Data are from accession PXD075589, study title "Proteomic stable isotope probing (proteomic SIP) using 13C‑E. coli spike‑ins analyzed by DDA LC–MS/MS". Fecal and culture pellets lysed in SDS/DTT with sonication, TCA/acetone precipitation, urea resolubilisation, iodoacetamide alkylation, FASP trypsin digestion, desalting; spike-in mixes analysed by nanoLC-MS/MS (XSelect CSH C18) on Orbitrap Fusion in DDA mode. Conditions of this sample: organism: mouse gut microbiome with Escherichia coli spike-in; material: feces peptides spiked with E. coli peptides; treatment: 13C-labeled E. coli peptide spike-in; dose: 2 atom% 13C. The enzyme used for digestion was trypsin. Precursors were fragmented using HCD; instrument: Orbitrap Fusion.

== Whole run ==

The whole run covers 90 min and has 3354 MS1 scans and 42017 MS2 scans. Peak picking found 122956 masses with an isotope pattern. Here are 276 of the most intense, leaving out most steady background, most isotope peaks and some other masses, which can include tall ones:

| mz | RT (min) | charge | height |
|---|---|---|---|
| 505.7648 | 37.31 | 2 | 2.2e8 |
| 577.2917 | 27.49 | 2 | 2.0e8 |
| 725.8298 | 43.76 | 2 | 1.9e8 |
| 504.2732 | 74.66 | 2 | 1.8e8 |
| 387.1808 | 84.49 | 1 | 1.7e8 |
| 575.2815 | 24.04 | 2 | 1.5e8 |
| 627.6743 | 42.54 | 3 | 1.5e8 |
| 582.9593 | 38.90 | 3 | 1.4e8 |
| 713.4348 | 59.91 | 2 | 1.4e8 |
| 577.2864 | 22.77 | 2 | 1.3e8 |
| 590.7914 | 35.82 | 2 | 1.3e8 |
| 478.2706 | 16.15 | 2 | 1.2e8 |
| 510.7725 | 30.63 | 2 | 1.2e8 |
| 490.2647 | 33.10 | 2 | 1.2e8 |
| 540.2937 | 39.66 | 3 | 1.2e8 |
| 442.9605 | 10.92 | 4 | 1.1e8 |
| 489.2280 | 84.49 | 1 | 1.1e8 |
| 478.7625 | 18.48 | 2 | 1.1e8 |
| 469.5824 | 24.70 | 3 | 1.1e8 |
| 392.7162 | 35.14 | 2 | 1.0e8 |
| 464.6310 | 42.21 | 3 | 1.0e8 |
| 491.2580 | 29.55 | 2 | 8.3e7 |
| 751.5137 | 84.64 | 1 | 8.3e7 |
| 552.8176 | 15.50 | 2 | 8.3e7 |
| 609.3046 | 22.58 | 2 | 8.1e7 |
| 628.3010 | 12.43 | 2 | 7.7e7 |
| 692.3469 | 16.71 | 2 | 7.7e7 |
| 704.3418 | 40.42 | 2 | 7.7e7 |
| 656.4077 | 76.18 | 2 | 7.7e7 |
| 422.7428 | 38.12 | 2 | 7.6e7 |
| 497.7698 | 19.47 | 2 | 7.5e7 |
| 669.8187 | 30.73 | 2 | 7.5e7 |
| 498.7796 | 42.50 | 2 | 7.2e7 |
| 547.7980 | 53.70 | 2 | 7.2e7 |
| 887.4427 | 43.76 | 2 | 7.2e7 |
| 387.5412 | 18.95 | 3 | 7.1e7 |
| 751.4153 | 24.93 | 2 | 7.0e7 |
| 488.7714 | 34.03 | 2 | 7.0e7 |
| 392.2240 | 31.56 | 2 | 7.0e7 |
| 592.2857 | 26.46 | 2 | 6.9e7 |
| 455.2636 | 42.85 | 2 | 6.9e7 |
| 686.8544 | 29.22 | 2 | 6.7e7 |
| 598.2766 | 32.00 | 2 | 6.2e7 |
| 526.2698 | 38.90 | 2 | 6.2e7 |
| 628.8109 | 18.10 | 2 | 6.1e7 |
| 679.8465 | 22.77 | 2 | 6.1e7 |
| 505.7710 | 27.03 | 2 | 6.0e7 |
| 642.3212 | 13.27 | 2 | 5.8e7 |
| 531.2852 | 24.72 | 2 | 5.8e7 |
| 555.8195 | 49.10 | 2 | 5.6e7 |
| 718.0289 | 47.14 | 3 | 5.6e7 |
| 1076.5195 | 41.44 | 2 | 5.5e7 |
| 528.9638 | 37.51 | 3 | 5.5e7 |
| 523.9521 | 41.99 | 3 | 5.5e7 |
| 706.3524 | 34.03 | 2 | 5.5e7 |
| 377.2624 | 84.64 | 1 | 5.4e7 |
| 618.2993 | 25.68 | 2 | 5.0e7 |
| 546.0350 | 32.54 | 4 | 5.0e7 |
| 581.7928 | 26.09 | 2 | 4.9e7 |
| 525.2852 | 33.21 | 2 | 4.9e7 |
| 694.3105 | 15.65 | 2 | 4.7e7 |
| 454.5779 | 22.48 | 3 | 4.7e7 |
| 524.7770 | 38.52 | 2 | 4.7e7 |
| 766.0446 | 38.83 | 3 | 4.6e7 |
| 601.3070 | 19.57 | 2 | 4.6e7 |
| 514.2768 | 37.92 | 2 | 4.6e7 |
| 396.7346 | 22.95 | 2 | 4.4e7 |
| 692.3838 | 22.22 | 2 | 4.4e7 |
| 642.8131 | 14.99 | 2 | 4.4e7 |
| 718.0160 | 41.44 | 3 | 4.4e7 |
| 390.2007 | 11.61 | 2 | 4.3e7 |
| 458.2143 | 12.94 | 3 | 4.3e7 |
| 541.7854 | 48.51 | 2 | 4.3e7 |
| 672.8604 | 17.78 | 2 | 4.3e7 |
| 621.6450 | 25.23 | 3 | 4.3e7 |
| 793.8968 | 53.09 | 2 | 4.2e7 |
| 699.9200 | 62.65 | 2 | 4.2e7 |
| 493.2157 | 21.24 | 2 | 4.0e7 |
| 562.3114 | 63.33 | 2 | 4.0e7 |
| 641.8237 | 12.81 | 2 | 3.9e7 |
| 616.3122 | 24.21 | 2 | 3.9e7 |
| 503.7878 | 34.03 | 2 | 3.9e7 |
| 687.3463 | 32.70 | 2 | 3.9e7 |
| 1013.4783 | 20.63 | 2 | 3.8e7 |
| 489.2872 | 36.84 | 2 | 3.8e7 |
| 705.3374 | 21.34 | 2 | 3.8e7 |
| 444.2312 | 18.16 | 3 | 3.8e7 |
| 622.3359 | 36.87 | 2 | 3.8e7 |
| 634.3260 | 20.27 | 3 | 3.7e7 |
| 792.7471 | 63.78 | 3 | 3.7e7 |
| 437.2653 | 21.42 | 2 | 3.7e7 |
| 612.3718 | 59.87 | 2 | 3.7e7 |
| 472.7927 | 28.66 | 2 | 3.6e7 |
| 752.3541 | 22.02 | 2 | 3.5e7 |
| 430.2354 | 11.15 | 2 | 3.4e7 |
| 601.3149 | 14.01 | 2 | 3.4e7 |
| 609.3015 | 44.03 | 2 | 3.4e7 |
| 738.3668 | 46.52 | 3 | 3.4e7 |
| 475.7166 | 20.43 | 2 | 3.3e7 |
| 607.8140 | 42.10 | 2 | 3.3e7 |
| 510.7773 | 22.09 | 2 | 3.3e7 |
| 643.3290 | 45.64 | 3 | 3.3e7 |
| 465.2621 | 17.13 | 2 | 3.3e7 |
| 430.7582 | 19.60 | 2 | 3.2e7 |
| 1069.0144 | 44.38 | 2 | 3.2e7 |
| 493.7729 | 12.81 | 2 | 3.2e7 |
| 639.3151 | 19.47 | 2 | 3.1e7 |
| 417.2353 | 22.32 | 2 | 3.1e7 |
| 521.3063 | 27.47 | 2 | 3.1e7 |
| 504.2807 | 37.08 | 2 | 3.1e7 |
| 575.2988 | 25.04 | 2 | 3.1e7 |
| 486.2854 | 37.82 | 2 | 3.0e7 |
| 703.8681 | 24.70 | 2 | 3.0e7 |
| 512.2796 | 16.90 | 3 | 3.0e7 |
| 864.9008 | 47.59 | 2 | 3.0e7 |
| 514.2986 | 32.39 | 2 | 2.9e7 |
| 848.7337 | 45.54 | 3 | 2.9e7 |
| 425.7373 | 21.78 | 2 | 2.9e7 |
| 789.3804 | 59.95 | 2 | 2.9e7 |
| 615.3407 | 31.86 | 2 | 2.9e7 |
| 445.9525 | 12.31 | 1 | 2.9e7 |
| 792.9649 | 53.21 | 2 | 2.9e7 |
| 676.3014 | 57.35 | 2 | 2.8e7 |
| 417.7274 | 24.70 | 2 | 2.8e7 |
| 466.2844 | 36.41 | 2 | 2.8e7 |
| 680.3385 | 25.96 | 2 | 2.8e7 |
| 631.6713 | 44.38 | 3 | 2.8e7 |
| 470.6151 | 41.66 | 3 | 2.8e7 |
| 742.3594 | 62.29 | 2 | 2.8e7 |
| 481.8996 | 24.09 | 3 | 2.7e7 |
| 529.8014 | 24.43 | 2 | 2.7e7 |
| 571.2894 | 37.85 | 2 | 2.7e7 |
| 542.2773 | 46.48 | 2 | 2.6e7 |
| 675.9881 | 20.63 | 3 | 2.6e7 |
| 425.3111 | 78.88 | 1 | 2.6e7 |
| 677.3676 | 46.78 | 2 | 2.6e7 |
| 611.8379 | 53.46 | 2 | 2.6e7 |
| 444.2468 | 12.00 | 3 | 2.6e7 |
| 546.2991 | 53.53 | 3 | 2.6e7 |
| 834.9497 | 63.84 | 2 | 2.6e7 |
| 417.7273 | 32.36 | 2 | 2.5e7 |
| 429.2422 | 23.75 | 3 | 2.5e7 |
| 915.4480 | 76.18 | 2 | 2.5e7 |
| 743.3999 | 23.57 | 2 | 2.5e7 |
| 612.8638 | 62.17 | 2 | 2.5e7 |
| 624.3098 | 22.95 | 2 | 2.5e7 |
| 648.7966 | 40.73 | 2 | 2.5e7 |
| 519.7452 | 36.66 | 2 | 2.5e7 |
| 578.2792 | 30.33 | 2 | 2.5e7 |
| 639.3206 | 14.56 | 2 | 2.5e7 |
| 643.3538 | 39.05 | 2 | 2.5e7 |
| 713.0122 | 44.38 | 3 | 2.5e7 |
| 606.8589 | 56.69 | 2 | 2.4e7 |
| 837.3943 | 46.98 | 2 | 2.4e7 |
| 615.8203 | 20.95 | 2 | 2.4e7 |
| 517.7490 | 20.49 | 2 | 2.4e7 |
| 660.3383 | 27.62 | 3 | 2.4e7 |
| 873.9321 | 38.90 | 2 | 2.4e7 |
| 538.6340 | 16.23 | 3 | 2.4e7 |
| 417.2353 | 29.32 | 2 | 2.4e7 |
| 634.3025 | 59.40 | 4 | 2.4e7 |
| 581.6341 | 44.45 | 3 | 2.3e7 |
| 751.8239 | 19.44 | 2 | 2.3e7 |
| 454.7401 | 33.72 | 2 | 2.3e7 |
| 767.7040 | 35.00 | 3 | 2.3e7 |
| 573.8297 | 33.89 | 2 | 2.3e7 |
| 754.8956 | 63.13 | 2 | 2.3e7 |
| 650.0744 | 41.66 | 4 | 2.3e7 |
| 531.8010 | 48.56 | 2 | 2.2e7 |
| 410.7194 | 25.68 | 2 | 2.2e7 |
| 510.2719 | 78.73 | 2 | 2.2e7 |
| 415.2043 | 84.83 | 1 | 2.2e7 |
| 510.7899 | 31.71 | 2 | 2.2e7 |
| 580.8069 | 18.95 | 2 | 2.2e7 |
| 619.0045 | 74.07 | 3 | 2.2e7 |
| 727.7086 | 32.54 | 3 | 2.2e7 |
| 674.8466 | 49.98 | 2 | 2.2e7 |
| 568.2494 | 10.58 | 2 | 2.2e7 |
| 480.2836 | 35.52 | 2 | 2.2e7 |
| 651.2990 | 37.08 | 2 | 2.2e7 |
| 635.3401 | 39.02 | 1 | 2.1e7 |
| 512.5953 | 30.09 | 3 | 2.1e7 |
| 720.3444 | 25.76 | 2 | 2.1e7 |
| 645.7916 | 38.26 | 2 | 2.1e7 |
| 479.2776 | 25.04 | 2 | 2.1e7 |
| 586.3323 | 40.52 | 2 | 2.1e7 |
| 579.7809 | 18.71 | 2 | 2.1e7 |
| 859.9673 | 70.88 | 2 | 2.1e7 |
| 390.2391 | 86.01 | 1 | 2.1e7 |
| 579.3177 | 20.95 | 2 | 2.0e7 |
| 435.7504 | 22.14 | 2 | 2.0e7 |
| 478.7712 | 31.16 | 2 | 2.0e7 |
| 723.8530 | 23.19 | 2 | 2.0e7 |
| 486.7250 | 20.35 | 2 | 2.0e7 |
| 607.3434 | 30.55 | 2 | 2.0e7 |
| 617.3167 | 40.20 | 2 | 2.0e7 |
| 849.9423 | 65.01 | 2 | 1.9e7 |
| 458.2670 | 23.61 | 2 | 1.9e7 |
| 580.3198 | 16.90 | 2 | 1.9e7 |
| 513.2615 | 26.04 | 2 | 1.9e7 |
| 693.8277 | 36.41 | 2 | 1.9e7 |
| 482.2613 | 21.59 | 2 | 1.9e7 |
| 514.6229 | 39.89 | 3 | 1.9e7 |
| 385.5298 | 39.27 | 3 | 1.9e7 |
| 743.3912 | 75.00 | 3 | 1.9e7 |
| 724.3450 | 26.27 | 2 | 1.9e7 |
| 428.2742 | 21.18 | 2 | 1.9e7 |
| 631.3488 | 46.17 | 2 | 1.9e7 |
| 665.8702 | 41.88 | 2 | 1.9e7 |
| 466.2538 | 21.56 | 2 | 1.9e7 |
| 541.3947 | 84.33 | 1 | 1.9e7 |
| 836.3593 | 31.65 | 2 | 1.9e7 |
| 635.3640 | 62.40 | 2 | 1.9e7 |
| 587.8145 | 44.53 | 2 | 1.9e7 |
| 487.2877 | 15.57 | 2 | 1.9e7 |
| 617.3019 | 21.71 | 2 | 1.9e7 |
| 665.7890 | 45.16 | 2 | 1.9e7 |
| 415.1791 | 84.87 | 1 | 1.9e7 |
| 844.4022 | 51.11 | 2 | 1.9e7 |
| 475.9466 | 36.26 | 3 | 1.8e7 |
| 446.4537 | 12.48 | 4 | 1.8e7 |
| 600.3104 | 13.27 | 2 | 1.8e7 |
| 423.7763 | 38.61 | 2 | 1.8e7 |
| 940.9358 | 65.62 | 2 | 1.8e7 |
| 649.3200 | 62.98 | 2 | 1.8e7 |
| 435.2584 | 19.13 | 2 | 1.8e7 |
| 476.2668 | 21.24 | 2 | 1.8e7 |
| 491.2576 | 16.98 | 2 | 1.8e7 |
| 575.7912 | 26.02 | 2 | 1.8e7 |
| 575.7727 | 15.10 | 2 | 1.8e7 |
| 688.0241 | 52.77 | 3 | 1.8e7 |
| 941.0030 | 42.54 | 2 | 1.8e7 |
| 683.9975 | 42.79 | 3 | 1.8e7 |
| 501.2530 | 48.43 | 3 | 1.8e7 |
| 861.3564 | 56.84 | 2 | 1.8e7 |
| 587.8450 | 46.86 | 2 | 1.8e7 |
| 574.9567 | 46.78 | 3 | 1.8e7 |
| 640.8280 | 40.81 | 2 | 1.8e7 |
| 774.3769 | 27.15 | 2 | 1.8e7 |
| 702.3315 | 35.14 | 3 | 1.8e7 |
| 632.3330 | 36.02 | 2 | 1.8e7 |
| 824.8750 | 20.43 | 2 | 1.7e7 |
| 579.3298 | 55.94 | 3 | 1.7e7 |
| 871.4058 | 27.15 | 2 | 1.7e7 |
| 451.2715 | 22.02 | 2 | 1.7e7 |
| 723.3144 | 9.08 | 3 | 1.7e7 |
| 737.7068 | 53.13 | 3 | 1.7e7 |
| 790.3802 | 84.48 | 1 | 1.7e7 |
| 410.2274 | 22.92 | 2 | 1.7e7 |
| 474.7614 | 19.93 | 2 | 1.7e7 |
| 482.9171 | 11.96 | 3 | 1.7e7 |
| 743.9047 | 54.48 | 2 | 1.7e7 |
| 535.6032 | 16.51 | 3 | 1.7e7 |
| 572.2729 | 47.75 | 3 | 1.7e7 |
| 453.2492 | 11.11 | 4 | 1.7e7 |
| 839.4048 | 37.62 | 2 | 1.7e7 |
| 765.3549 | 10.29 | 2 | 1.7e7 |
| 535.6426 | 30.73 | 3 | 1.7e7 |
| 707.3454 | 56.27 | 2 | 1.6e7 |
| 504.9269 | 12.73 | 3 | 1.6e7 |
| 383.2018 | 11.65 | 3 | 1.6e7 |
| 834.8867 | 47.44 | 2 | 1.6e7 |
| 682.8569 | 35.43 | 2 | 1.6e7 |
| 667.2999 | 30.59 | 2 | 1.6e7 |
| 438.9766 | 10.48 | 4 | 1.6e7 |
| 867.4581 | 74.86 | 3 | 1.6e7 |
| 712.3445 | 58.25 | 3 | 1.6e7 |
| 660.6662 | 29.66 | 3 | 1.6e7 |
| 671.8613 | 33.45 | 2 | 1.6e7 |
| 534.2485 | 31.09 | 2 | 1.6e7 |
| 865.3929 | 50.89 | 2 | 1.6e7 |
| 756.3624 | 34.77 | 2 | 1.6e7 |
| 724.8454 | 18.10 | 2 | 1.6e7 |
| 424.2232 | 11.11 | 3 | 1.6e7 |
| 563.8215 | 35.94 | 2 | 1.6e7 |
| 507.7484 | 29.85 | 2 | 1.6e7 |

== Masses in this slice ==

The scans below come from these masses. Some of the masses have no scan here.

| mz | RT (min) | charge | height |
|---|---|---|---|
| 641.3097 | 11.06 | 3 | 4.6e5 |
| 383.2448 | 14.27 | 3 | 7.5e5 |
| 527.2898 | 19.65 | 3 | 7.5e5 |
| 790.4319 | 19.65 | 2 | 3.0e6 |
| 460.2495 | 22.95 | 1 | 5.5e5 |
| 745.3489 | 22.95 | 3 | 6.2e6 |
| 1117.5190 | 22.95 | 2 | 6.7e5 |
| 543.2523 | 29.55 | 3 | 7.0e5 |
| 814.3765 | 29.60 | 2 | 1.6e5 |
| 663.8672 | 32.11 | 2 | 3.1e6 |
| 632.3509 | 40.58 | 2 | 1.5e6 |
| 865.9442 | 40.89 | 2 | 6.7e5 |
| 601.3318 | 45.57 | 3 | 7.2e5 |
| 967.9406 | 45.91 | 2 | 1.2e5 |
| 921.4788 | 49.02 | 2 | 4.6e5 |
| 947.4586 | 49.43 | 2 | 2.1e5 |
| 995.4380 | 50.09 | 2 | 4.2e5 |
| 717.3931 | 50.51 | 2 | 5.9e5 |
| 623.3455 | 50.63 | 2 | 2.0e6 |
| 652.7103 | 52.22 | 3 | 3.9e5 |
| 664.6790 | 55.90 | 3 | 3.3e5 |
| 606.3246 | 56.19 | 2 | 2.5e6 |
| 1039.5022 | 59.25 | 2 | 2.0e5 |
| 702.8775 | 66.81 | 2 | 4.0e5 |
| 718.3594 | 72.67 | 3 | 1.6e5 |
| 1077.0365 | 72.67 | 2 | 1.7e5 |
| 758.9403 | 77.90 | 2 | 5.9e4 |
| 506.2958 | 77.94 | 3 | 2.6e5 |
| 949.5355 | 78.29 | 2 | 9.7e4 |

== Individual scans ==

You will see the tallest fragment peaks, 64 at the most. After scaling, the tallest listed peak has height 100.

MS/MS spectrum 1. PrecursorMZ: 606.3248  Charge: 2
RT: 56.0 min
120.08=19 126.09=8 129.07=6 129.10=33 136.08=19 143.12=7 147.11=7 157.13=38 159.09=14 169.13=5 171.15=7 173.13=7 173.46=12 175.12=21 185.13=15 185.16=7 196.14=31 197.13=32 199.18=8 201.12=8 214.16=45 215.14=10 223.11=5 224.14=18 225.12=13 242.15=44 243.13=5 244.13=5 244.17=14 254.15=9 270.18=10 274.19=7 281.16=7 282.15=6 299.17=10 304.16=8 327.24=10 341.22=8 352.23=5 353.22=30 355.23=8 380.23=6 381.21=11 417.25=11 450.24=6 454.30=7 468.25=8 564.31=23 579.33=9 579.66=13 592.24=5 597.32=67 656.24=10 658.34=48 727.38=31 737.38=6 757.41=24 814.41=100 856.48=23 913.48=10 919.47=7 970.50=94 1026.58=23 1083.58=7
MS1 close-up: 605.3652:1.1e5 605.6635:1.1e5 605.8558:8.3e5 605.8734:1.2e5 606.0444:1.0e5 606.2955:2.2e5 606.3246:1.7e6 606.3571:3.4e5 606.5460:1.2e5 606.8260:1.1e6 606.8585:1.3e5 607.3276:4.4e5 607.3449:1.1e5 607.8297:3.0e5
Assignment: QLGVSYFLER
Est. probability: 99%
Other contenders: none close
Peak identities: F immonium 120.08, Y immonium 136.08, y1 175.12, a2 214.16, internal LE-CO 215.14, b2-H2O 224.14, b2-NH3 225.12, b2 242.15, internal LE 243.13, internal GVS 244.13, internal LGV 270.18, b3-H2O 281.16, b3-NH3 282.15, b3 299.17, y2 304.16, b4-H2O 380.23, b4-NH3 381.21, y3 417.25, b5-NH3 468.25, y4 564.31, precursor-H2O++ 597.32, y5 727.38, y6 814.41, y7 913.48, y8 970.50, y9 1083.58

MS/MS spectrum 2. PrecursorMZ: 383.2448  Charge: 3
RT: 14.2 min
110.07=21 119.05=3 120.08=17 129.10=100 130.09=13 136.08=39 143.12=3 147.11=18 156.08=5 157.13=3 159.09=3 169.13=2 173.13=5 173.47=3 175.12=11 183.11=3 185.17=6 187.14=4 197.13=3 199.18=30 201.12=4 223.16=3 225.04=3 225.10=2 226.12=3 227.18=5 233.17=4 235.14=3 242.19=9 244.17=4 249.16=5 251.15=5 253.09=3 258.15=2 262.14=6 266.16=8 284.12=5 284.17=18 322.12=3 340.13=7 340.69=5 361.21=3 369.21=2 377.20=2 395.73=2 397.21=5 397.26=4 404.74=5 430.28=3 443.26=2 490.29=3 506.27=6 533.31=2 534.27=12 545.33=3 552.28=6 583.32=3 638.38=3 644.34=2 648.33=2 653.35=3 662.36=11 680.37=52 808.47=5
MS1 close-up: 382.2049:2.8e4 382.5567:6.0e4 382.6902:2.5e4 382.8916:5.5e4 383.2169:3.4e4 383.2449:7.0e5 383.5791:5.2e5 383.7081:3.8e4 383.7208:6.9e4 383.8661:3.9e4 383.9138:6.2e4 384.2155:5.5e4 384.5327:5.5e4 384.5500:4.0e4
Assignment: IILKPGEIHK
Est. probability: 99%
Other contenders: none close
Peak identities: H immonium 110.07, y1-H2O 129.10, y1-NH3 130.09, y1 147.11, a2 199.18, b2 227.18, y2-H2O 266.16, internal PGE 284.12, y2 284.17, y6++ 340.69, y7-H2O++ 395.73, internal PGEI 397.21, y3 397.26, y7++ 404.74, internal PGEIH 534.27, y5 583.32, y6-H2O 662.36, y6 680.37, y7 808.47

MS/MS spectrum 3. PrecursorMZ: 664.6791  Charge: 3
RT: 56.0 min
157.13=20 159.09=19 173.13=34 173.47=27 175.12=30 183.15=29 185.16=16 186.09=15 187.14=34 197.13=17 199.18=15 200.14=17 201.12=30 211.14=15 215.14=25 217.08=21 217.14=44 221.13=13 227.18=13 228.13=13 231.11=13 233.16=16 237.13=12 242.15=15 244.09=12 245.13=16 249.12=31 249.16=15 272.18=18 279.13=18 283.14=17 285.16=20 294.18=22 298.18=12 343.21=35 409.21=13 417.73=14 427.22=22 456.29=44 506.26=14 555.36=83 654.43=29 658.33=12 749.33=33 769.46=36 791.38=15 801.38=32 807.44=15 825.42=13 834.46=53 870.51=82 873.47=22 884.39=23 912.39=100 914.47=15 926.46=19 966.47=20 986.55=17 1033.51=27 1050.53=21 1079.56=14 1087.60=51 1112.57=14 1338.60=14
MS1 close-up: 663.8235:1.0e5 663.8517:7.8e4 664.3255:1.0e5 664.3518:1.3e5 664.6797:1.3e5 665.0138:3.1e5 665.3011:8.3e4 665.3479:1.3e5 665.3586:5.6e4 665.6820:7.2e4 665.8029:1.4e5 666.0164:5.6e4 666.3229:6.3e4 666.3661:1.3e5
Assignment: VHYYEGYPIADVVLPTR
Est. probability: 90%
Other contenders: none close
Peak identities: y1 175.12, b2 237.13, b6 749.33, y8 870.51, a7 884.39, b7 912.39

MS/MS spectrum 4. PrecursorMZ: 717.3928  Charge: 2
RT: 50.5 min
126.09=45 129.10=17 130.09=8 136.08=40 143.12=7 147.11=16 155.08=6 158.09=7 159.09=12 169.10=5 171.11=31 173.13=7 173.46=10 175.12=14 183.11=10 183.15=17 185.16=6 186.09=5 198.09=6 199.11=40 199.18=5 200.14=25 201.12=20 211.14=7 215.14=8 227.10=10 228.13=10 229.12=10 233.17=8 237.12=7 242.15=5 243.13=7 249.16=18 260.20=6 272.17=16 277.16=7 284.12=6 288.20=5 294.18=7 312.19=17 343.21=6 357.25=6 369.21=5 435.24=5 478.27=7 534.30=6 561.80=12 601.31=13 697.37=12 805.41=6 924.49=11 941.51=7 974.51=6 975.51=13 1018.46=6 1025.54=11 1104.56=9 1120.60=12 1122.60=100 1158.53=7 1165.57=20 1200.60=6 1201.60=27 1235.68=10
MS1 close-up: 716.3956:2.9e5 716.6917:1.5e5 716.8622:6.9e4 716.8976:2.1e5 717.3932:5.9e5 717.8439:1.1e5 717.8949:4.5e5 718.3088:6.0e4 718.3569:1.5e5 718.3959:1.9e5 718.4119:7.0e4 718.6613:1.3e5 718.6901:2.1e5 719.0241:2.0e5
Assignment: TPIPTNIYVYPR
Est. probability: 99%
Other contenders: none close
Peak identities: Y immonium 136.08, y1-NH3 158.09, a2 171.11, y1 175.12, internal PI-CO 183.15, b2 199.11, internal NI-CO 200.14, internal PI 211.14, internal NI 228.13, internal IY-CO 249.16, y2 272.17, internal IY 277.16, b3-H2O 294.18, b3 312.19, y3 435.24, y4 534.30, y9++ 561.80, y5 697.37, y7 924.49, y8 1025.54, y9 1122.60, y10 1235.68

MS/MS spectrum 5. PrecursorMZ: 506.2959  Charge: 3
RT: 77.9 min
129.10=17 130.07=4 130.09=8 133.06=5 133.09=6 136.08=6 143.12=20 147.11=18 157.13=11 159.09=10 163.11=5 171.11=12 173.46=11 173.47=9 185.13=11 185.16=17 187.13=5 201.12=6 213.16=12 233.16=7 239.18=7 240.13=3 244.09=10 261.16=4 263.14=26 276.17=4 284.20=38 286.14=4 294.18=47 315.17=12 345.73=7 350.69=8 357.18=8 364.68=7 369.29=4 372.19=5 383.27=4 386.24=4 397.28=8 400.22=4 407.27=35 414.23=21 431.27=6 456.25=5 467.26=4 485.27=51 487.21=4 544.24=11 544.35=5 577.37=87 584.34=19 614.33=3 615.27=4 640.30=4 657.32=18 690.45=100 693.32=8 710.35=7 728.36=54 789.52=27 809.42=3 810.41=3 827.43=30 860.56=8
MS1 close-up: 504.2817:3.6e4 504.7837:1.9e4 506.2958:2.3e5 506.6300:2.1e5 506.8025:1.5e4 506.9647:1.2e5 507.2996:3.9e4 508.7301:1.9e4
Assignment: DQKN[+0.9840]GLAVLAVLFK
Est. probability: 98%
Other contenders: none close
Peak identities: y1-H2O 129.10, y1-NH3 130.09, internal GL-CO 143.12, y1 147.11, internal LA-CO 157.13, internal GL 171.11, internal LA 185.13, internal VL-CO 185.16, internal VL 213.16, internal LF-CO 233.16, b2 244.09, internal LF 261.16, y2-H2O 276.17, internal LAV 284.20, internal N[+0.9840]GL 286.14, y2 294.18, y6++ 345.73, internal N[+0.9840]GLA 357.18, b7++ 364.68, b3 372.19, internal VLAV 383.27, internal LAVL 397.28, y3 407.27, internal KN[+0.9840]GL 414.23, internal AVLF 431.27, b4 487.21, b5 544.24, y5 577.37, b6-NH3 640.30, b6 657.32, y6 690.45, b7-H2O 710.35, b7 728.36, y7 789.52, b8-H2O 809.42, b8 827.43, y8 860.56

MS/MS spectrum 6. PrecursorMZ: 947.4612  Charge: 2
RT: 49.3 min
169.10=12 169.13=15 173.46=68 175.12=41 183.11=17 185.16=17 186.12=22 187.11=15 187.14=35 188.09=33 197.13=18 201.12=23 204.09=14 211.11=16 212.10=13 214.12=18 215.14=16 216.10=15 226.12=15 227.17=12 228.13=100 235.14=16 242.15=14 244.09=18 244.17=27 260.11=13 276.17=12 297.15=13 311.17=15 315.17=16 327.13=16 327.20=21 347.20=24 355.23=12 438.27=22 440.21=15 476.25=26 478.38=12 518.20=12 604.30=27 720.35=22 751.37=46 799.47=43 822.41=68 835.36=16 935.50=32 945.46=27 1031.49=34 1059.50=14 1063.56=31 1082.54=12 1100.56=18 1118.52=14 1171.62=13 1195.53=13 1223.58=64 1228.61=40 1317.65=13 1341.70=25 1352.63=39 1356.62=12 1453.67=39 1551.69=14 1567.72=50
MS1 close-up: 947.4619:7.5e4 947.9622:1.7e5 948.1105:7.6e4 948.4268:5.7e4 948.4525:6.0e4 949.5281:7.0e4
Assignment: INVNTEC[+57.0215]QLAFQEATR
Est. probability: 99%
Other contenders: none close
Peak identities: y1 175.12, internal NV-CO 186.12, b2-NH3 211.11, internal NV 214.12, internal NT 216.10, b2 228.13, internal QL 242.15, y2 276.17, internal VNT-H2O 297.15, internal VNT 315.17, b3 327.20, y3 347.20, y4 476.25, y5 604.30, y6 751.37, y7 822.41, y8 935.50, y9 1063.56, y10 1223.58, y11 1352.63, y12 1453.67, y13 1567.72

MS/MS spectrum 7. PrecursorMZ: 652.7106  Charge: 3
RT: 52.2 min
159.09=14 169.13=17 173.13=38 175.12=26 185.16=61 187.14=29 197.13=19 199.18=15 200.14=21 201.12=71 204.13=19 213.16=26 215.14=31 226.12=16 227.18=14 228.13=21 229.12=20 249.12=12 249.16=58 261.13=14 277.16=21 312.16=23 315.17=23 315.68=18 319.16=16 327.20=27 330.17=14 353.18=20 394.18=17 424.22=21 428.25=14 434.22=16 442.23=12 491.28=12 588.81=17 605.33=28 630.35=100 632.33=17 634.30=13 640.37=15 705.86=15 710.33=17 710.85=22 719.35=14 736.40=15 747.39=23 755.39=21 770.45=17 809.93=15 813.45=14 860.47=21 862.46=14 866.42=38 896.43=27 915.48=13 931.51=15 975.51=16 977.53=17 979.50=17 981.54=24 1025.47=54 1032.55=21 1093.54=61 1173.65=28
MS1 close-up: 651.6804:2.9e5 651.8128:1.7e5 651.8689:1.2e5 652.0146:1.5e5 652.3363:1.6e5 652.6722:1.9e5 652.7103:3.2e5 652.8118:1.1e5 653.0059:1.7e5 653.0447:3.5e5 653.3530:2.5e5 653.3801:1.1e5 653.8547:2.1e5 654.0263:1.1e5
Assignment: LSNLLNKPVTFVPVTEGK
Est. probability: 45%
Other contenders: LSNLINKPVTFVPVTEGK, probability 45%
These differ only by I and L, which have the same mass.
Peak identities (best match): a2 173.13, b2 201.12, y2 204.13, internal VTE-H2O 312.16, b3 315.17, y6++ 315.68, internal VTE 330.17, b4 428.25, y4 434.22, y6 630.35, y9 977.53, y11 1173.65

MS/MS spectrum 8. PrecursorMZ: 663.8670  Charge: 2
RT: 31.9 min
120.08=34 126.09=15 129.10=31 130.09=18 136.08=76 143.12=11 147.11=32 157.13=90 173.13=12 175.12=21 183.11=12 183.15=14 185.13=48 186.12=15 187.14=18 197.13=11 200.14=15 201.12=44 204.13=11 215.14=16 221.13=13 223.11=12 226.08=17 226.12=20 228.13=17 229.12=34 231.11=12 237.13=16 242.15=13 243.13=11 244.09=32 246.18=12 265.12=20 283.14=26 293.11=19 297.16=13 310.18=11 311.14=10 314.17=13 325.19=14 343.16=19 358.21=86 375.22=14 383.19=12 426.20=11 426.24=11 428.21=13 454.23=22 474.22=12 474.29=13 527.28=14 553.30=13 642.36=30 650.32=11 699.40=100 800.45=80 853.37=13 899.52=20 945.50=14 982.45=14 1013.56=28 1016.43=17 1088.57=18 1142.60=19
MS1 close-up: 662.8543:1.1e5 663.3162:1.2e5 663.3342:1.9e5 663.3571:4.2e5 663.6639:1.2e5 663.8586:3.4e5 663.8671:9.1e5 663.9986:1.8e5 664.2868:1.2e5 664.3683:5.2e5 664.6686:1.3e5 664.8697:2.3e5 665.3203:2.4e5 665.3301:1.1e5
Assignment: ALENVTPQVEVK
Est. probability: 99%
Other contenders: none close
Peak identities: y1-H2O 129.10, y1-NH3 130.09, y1 147.11, a2 157.13, b2 185.13, y2 246.18, b3 314.17, internal PQV 325.19, internal ENV 343.16, y3 375.22, internal VTPQ 426.24, b4 428.21, internal PQVE 454.23, y4 474.29, b5 527.28, internal PQVEV 553.30, y6 699.40, y7 800.45, y8 899.52, y9 1013.56, y10 1142.60

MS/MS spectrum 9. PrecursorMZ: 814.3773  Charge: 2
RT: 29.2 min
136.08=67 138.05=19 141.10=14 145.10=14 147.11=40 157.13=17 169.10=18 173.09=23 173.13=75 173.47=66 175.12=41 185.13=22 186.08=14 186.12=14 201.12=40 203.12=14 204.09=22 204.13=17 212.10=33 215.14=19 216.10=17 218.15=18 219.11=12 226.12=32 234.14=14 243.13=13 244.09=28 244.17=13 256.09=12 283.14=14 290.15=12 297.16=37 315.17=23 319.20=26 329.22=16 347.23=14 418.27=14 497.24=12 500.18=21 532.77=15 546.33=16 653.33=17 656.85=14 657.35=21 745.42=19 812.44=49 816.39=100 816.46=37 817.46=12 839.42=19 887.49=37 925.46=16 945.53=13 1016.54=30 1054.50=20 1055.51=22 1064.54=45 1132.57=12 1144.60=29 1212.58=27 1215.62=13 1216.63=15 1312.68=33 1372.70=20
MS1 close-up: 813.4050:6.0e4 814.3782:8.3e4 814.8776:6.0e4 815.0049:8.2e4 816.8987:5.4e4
Assignment: ATDQSAEDTYQALSK
Est. probability: 98%
Other contenders: none close
Peak identities: Y immonium 136.08, a2 145.10, y1 147.11, b2 173.09, y2 234.14, y3-H2O 329.22, y3 347.23, y4 418.27, y5 546.33, y8 925.46, y9 1054.50, y9 iso1 1055.51, y11 1212.58

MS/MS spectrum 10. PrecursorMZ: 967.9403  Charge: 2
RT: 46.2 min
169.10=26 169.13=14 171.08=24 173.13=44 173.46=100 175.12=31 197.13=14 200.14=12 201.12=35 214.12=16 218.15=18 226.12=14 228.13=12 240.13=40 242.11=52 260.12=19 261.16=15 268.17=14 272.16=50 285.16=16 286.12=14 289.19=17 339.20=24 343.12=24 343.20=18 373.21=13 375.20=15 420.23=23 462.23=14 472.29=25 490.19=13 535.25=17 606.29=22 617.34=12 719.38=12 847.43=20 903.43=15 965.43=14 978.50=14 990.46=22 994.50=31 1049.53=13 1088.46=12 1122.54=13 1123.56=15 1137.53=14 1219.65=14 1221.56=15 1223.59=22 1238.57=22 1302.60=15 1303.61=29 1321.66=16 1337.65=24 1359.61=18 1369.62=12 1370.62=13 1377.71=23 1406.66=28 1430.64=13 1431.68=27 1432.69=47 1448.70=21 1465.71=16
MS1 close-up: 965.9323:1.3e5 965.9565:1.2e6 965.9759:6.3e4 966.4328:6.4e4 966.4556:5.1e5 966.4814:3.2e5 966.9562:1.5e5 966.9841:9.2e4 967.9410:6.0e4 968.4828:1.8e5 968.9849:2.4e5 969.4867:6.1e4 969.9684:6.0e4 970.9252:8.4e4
Assignment: MATVYMTFSGNDAATAQR
Est. probability: 90%
Other contenders: none close
Peak identities: y1 175.12, b3-H2O 286.12, y6 617.34, y9 903.43, y10 990.46, y11 1137.53, y12-NH3 1221.56, y12 1238.57, y13 1369.62, y13 iso1 1370.62

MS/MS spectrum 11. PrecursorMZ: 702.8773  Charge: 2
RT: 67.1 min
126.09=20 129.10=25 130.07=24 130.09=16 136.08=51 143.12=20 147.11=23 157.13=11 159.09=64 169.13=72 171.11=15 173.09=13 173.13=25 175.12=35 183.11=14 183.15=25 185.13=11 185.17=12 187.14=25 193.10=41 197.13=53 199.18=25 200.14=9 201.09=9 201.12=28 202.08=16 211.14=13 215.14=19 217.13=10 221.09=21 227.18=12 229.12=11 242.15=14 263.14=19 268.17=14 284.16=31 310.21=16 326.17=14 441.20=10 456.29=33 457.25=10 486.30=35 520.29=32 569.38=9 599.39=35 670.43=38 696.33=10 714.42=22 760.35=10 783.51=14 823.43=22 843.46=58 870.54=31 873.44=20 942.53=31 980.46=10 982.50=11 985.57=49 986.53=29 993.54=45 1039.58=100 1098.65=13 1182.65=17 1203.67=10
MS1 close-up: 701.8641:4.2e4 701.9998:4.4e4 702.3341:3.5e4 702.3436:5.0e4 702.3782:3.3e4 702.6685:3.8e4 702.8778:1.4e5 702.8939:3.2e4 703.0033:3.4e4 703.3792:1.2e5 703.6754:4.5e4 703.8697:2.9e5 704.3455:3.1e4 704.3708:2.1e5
Assignment: SNPLGLAEFTLSR
Est. probability: 90%
Other contenders: none close
Peak identities: y1 175.12, b2 202.08, y7 823.43, y9 993.54, y11 1203.67

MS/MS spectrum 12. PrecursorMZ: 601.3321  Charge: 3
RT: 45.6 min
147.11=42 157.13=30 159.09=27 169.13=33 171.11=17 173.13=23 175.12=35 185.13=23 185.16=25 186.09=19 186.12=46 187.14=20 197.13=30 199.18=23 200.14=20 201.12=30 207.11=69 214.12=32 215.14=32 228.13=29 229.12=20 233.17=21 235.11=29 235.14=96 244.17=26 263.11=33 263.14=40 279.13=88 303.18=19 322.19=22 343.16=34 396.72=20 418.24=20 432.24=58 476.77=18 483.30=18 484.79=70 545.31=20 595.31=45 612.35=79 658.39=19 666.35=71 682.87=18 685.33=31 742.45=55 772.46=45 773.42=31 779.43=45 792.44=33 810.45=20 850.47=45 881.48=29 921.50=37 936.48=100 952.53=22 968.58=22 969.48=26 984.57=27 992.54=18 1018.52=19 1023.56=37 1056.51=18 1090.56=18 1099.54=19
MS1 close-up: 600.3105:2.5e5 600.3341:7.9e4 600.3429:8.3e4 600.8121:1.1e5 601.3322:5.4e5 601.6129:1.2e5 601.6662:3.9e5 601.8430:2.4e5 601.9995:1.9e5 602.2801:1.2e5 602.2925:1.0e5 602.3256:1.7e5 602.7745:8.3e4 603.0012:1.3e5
Assignment: RIVNEPTAAALAYGLDK
Est. probability: 99%
Other contenders: none close
Peak identities: y1 147.11, internal AAA 214.12, internal VNE 343.16, b7-H2O++ 396.72, y4 432.24, b9++ 476.77, b4 483.30, y5 595.31, b5 612.35, y6 666.35, y7 779.43, b7-H2O 792.44, b7 810.45, y8 850.47, b8 881.48, y9 921.50, b9 952.53, y10 992.54, b10 1023.56

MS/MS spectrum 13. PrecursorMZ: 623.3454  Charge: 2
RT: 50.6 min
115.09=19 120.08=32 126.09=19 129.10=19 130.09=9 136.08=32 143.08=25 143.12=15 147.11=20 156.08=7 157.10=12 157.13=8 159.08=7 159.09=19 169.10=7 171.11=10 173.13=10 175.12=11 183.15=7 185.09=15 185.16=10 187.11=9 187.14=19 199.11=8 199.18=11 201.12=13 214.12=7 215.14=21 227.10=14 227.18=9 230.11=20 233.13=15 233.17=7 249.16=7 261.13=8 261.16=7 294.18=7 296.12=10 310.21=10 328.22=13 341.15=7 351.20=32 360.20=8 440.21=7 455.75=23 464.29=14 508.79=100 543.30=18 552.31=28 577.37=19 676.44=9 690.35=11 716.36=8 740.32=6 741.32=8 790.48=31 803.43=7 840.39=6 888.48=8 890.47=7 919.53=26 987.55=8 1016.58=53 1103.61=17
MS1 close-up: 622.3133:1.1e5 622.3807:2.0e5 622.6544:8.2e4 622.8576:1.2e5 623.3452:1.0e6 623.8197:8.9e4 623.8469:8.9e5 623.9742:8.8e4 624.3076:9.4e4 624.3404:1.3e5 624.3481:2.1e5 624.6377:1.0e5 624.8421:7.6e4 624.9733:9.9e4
Assignment: AASPENVLIGFK
Est. probability: 99%
Other contenders: none close
Peak identities: a2 115.09, F immonium 120.08, y1-H2O 129.10, y1-NH3 130.09, b2 143.08, internal IG-CO 143.12, y1 147.11, internal SP-CO 157.10, internal AS 159.08, internal IG 171.11, internal SP 185.09, internal PE-CO 199.11, internal LI-CO 199.18, internal NV 214.12, internal PE 227.10, internal LI 227.18, b3 230.11, y2 294.18, internal PEN 341.15, y3 351.20, internal PENV 440.21, y4 464.29, y9++ 508.79, y10-H2O++ 543.30, y10++ 552.31, y5 577.37, y6 676.44, y7 790.48, y8 919.53, y9 1016.58, y10 1103.61

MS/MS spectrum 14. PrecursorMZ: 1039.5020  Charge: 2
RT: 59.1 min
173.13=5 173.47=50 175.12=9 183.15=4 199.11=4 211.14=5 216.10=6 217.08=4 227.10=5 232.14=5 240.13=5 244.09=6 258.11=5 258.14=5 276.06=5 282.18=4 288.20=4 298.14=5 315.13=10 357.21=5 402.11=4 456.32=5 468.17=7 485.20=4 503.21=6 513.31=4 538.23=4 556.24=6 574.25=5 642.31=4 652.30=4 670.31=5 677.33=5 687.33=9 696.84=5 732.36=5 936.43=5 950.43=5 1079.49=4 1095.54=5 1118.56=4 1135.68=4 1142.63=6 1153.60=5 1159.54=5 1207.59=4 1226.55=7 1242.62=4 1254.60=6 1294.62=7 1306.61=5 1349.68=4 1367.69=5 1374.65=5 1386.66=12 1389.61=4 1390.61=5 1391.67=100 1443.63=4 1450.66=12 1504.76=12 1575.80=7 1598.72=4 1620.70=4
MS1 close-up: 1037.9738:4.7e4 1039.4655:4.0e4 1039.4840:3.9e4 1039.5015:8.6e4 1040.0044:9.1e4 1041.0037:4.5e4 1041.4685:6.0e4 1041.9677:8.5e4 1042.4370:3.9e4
Assignment: ASTNEALPSGLTC[+57.0215]VTTGWGR
Est. probability: 90%
Other contenders: none close
Peak identities: y1 175.12, y2 232.14, internal SGL-H2O 240.13, internal SGL 258.14, internal ALP 282.18, internal NEA 315.13, b5-H2O 485.20, b5 503.21, b6-H2O 556.24, b6 574.25, b7-NH3 670.31, y6 677.33, b7 687.33, y8 936.43, y11 1207.59, y12 1294.62, y13-NH3 1374.65, y13 1391.67, y14 1504.76, y15 1575.80

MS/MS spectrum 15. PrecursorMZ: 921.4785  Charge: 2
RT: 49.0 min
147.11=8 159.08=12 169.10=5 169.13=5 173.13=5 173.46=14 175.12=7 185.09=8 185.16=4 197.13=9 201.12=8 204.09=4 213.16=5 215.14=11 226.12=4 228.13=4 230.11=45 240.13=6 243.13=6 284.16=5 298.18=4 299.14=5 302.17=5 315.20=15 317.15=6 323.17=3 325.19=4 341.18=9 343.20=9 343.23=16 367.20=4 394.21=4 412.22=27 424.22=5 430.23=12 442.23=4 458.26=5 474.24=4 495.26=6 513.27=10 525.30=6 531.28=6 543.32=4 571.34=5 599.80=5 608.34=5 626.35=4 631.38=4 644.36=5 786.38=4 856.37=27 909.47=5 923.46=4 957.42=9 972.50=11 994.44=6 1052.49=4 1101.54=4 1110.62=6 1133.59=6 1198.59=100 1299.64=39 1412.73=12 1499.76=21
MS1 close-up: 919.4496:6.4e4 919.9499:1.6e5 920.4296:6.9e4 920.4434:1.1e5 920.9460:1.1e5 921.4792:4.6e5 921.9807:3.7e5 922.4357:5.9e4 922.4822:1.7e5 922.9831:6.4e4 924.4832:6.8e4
Assignment: TGAISLTPEGSQELDPVK
Est. probability: 99%
Other contenders: none close
Peak identities: y1 147.11, b2 159.08, internal PV-CO 169.13, internal IS-CO 173.13, internal PV 197.13, internal IS 201.12, internal LT 215.14, b3 230.11, internal EL 243.13, internal SLT-H2O 284.16, internal SLT 302.17, a4 315.20, b4-H2O 325.19, b4 343.20, y3 343.23, b5-H2O 412.22, b5 430.23, y4 458.26, b6-H2O 525.30, b6 543.32, y5 571.34, y11++ 599.80, b7-H2O 626.35, b7 644.36, b10-H2O 909.47, y9 972.50, y10 1101.54, y11 1198.59, y12 1299.64, y13 1412.73, y14 1499.76

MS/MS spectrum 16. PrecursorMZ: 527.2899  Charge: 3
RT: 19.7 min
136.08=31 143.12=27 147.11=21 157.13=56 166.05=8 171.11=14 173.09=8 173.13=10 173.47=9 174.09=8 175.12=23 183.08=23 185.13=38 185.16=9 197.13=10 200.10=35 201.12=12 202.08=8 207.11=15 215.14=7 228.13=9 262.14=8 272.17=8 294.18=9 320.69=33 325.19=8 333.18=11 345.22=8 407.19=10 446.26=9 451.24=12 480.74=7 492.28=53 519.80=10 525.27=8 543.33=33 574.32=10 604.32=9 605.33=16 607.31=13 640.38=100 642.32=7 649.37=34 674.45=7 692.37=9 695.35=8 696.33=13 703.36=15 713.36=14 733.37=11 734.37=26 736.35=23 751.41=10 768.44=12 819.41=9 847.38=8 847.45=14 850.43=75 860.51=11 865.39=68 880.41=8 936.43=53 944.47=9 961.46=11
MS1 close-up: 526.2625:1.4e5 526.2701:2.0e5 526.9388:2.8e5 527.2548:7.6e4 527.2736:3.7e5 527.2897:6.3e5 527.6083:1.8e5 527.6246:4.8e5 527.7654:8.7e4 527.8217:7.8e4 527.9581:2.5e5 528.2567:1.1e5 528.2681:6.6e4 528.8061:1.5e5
Assignment: AVNQQTAVQPPATVR
Est. probability: 99%
Other contenders: none close
Peak identities: a2 143.12, b2 171.11, y1 175.12, y5++ 272.17, y6++ 320.69, internal VQP 325.19, y5 543.33, y6 640.38, b6 642.32, b7-H2O 695.35, b7-NH3 696.33, b7 713.36, y7-NH3 751.41, y7 768.44

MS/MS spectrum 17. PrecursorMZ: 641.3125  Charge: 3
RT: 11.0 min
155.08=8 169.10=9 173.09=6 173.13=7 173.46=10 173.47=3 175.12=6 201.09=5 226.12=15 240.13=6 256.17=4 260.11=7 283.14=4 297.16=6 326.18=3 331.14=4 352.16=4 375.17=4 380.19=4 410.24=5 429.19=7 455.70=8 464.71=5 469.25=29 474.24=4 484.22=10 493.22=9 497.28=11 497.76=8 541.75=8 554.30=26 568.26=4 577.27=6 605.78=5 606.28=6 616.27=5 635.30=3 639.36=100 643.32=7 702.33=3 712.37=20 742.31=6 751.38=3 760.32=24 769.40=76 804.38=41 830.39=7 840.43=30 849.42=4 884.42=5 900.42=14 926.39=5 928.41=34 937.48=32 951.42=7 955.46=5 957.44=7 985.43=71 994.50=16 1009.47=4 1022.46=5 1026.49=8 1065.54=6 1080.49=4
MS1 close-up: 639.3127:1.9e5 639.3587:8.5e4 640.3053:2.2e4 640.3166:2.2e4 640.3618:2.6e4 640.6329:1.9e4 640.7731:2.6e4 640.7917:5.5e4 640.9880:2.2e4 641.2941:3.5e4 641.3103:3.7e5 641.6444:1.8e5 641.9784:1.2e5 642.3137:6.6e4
Assignment: SGDRGETGPAGPSGAPGPAGAR
Est. probability: 85%
Other contenders: none of these, probability 15%
Peak identities: y1 175.12, internal GPA 226.12, internal GPAG 283.14, internal PAGA 297.16, internal PGPAG 380.19, b9++ 429.19, b10-H2O++ 455.70, b10++ 464.71, y11++ 469.25, b11-H2O++ 484.22, b11++ 493.22, y12++ 497.76, b12++ 541.75, precursor-H2O+++ 635.30, b8-H2O 742.31, b8 760.32, y10 840.43, a10 900.42, b10 928.41, y11 937.48, a11 957.44, b11 985.43, y12 994.50, y13 1065.54

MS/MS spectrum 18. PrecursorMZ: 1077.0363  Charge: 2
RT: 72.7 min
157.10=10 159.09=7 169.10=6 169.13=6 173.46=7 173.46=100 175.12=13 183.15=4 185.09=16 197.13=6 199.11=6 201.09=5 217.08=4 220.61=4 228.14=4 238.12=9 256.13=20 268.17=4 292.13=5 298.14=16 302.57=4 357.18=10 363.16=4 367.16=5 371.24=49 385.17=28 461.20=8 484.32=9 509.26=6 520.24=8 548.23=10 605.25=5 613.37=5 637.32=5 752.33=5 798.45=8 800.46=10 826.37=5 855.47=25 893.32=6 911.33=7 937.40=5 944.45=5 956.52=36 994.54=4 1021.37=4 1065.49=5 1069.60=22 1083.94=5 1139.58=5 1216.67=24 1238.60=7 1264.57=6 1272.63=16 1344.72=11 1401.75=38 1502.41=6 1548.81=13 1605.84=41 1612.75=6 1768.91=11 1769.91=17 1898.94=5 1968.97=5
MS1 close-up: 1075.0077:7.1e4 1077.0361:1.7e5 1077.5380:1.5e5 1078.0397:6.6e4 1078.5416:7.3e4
Assignment: SPAEYGFGQFLTGGQEIPVR
Est. probability: 99%
Other contenders: none close
Peak identities: a2 157.10, internal PA 169.10, internal PV-CO 169.13, y1 175.12, b2 185.09, internal PV 197.13, internal AE 201.09, a3 228.14, b3-H2O 238.12, b3 256.13, internal PAE 298.14, a4 357.18, b4-H2O 367.16, y3 371.24, b4 385.17, internal PAEY 461.20, y4 484.32, a5 520.24, b5 548.23, b6 605.25, y5 613.37, b7 752.33, y7 798.45, y8 855.47, b9 937.40, y9 956.52, y10 1069.60, y11 1216.67, y12 1344.72, y13 1401.75, y14 1548.81, y15 1605.84, y16 1768.91, y16 iso1 1769.91, y18 1968.97

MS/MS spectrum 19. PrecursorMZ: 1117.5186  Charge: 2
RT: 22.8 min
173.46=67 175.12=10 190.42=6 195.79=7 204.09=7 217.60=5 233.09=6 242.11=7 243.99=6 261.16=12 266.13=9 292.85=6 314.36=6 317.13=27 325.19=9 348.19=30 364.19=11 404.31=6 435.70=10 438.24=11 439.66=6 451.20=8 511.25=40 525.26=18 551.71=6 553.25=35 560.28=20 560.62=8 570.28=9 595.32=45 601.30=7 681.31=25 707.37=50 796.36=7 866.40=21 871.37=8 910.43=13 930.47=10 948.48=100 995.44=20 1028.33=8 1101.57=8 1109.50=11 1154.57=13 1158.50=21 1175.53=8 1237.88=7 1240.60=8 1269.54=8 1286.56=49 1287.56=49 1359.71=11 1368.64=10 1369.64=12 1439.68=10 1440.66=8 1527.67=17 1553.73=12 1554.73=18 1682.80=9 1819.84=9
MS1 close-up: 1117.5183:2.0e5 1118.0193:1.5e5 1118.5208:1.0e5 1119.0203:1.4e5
Assignment: GVC[+57.0215]VHQNAEYQPGSPVYSNK
Est. probability: 99%
Other contenders: none close
Peak identities: internal PGS 242.11, y2 261.16, internal HQ 266.13, b3 317.13, y3 348.19, internal PGSPV 438.24, internal HQNA 451.20, y4 511.25, a5 525.26, b5 553.25, internal PGSPVY 601.30, b6 681.31, y6 707.37, b8 866.40, y9-H2O 930.47, y9 948.48, b9 995.44, b10 1158.50, b11-NH3 1269.54, b11 1286.56, b11 iso1 1287.56, y12 1368.64, y12 iso1 1369.64, y13 1439.68, b14 1527.67, y14 1553.73, y14 iso1 1554.73

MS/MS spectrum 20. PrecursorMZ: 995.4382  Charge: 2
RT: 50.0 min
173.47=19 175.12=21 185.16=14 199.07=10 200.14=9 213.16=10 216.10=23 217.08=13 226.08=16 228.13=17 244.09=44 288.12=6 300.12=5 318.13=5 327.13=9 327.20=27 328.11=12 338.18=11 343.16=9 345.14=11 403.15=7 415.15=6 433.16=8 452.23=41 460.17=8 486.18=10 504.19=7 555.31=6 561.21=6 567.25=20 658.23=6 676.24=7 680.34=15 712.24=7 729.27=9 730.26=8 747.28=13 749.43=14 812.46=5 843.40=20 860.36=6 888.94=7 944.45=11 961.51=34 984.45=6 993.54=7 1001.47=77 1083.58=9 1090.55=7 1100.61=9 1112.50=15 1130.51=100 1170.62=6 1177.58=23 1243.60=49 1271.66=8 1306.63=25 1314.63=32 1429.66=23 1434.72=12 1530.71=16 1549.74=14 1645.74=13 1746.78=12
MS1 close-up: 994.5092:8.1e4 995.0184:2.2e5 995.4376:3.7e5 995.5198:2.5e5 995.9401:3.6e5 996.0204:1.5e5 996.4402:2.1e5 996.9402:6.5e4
Assignment: NETDTDAIEGTYLDNYR
Est. probability: 99%
Other contenders: none close
Peak identities: y1 175.12, internal TD-H2O 199.07, a2 216.10, internal TD 217.08, b2-H2O 226.08, b2 244.09, internal TDA 288.12, internal TDT-H2O 300.12, internal TDT 318.13, b3-H2O 327.13, b3-NH3 328.11, y2 338.18, internal LDN 343.16, b3 345.14, internal DTDA 403.15, internal TDTD 433.16, y3 452.23, b4 460.17, b5 561.21, y4 567.25, b6-H2O 658.23, b6 676.24, y5 680.34, b7-H2O 729.27, b7-NH3 730.26, b7 747.28, y6 843.40, b8 860.36, y7 944.45, y8-NH3 984.45, y8 1001.47, y9-H2O 1112.50, y9 1130.51, y10 1243.60, y11 1314.63, y12 1429.66, y13 1530.71, y14 1645.74, y15 1746.78

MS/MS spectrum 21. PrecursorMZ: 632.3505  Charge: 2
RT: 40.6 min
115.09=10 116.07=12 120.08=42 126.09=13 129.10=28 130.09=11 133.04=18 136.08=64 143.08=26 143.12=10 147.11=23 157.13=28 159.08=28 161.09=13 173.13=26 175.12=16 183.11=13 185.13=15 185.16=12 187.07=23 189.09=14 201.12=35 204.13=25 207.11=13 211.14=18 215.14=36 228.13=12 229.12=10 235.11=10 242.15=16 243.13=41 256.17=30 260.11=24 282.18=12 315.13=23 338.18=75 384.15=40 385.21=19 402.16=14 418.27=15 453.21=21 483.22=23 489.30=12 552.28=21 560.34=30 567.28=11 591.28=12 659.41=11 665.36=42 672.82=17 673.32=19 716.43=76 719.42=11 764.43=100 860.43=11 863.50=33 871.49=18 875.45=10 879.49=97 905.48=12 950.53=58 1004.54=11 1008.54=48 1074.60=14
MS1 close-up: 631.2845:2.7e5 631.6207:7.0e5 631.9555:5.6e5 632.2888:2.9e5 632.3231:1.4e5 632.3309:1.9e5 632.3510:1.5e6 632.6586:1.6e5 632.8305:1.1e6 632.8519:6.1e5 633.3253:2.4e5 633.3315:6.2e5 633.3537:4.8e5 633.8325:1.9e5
Assignment: SALEFGVAASALK
Est. probability: 99%
Other contenders: none close
Peak identities: F immonium 120.08, y1-H2O 129.10, y1-NH3 130.09, y1 147.11, b2 159.08, y4 418.27, y5 489.30, y6 560.34, y7 659.41, y8 716.43, y9 863.50

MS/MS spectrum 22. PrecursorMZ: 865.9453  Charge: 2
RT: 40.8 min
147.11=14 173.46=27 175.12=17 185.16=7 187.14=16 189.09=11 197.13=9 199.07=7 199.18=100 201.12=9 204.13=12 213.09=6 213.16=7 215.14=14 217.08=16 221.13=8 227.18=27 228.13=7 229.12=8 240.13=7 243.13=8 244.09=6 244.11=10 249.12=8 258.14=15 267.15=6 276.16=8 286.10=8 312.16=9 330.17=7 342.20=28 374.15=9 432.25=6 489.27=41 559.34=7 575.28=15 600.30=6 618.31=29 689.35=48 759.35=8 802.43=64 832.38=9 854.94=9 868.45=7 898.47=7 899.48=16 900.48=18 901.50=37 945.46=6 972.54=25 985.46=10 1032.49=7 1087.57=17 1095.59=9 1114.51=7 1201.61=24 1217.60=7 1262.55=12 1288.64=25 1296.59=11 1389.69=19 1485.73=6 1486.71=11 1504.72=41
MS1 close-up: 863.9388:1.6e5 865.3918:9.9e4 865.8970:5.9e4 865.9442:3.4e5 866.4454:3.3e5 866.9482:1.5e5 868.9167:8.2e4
Assignment: LIDTADNSVLAEGGVEK
Est. probability: 99%
Other contenders: none close
Peak identities: y1 147.11, internal VL-CO 185.16, internal DT-CO 189.09, internal DT-H2O 199.07, a2 199.18, internal ID-CO 201.12, internal VL 213.16, internal DT 217.08, b2 227.18, internal ID 229.12, internal EGG 244.09, y2-H2O 258.14, y2 276.16, internal IDT-H2O 312.16, internal IDT 330.17, b3 342.20, y4 432.25, y5 489.27, y6-H2O 600.30, y6 618.31, y7 689.35, y8 802.43, y9 901.50, y12 1217.60, y13 1288.64, y14 1389.69, y15-H2O 1486.71, y15 1504.72

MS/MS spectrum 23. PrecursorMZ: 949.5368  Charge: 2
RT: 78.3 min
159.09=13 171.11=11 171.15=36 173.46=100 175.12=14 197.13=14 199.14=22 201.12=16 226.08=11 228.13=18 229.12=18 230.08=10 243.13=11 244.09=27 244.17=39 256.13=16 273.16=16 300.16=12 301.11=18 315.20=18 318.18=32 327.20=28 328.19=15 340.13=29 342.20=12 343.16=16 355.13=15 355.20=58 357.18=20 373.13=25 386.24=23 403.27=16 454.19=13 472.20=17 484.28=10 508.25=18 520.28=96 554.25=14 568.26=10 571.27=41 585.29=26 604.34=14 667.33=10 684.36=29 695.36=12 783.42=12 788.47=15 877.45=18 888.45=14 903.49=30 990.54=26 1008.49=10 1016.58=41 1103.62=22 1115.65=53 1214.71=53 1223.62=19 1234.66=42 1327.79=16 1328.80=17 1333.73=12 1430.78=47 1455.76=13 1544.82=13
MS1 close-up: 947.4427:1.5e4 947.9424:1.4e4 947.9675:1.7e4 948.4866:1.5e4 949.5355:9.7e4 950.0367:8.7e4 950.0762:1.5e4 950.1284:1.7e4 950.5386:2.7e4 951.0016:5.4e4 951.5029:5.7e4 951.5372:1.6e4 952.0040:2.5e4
Assignment: no confident match

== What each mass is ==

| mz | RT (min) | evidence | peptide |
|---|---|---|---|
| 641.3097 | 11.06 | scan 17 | SGDRGETGPAGPSGAPGPAGAR |
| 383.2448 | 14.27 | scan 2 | IILKPGEIHK |
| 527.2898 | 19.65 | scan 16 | AVNQQTAVQPPATVR |
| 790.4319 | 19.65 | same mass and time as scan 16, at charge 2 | AVNQQTAVQPPATVR |
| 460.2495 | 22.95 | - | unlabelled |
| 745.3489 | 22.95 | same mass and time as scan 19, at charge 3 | GVC[+57.0215]VHQNAEYQPGSPVYSNK |
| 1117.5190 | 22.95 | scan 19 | GVC[+57.0215]VHQNAEYQPGSPVYSNK |
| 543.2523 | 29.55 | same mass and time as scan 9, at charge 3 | ATDQSAEDTYQALSK |
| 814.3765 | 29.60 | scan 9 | ATDQSAEDTYQALSK |
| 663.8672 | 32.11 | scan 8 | ALENVTPQVEVK |
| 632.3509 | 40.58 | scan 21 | SALEFGVAASALK |
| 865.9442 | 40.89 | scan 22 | LIDTADNSVLAEGGVEK |
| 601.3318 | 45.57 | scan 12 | RIVNEPTAAALAYGLDK |
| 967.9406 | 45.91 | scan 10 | MATVYMTFSGNDAATAQR |
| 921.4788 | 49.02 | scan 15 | TGAISLTPEGSQELDPVK |
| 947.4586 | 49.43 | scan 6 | INVNTEC[+57.0215]QLAFQEATR |
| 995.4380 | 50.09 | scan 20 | NETDTDAIEGTYLDNYR |
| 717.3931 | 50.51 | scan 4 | TPIPTNIYVYPR |
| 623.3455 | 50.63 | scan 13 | AASPENVLIGFK |
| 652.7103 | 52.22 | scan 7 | LSNLLNKPVTFVPVTEGK (I or L uncertain) |
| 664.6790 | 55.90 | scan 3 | VHYYEGYPIADVVLPTR |
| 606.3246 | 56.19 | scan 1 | QLGVSYFLER |
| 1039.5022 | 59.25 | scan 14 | ASTNEALPSGLTC[+57.0215]VTTGWGR |
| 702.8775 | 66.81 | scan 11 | SNPLGLAEFTLSR |
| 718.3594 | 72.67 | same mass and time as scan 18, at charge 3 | SPAEYGFGQFLTGGQEIPVR |
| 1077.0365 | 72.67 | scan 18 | SPAEYGFGQFLTGGQEIPVR |
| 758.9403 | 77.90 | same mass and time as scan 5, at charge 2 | DQKN[+0.9840]GLAVLAVLFK |
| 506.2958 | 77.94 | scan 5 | DQKN[+0.9840]GLAVLAVLFK |
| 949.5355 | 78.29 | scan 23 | unlabelled |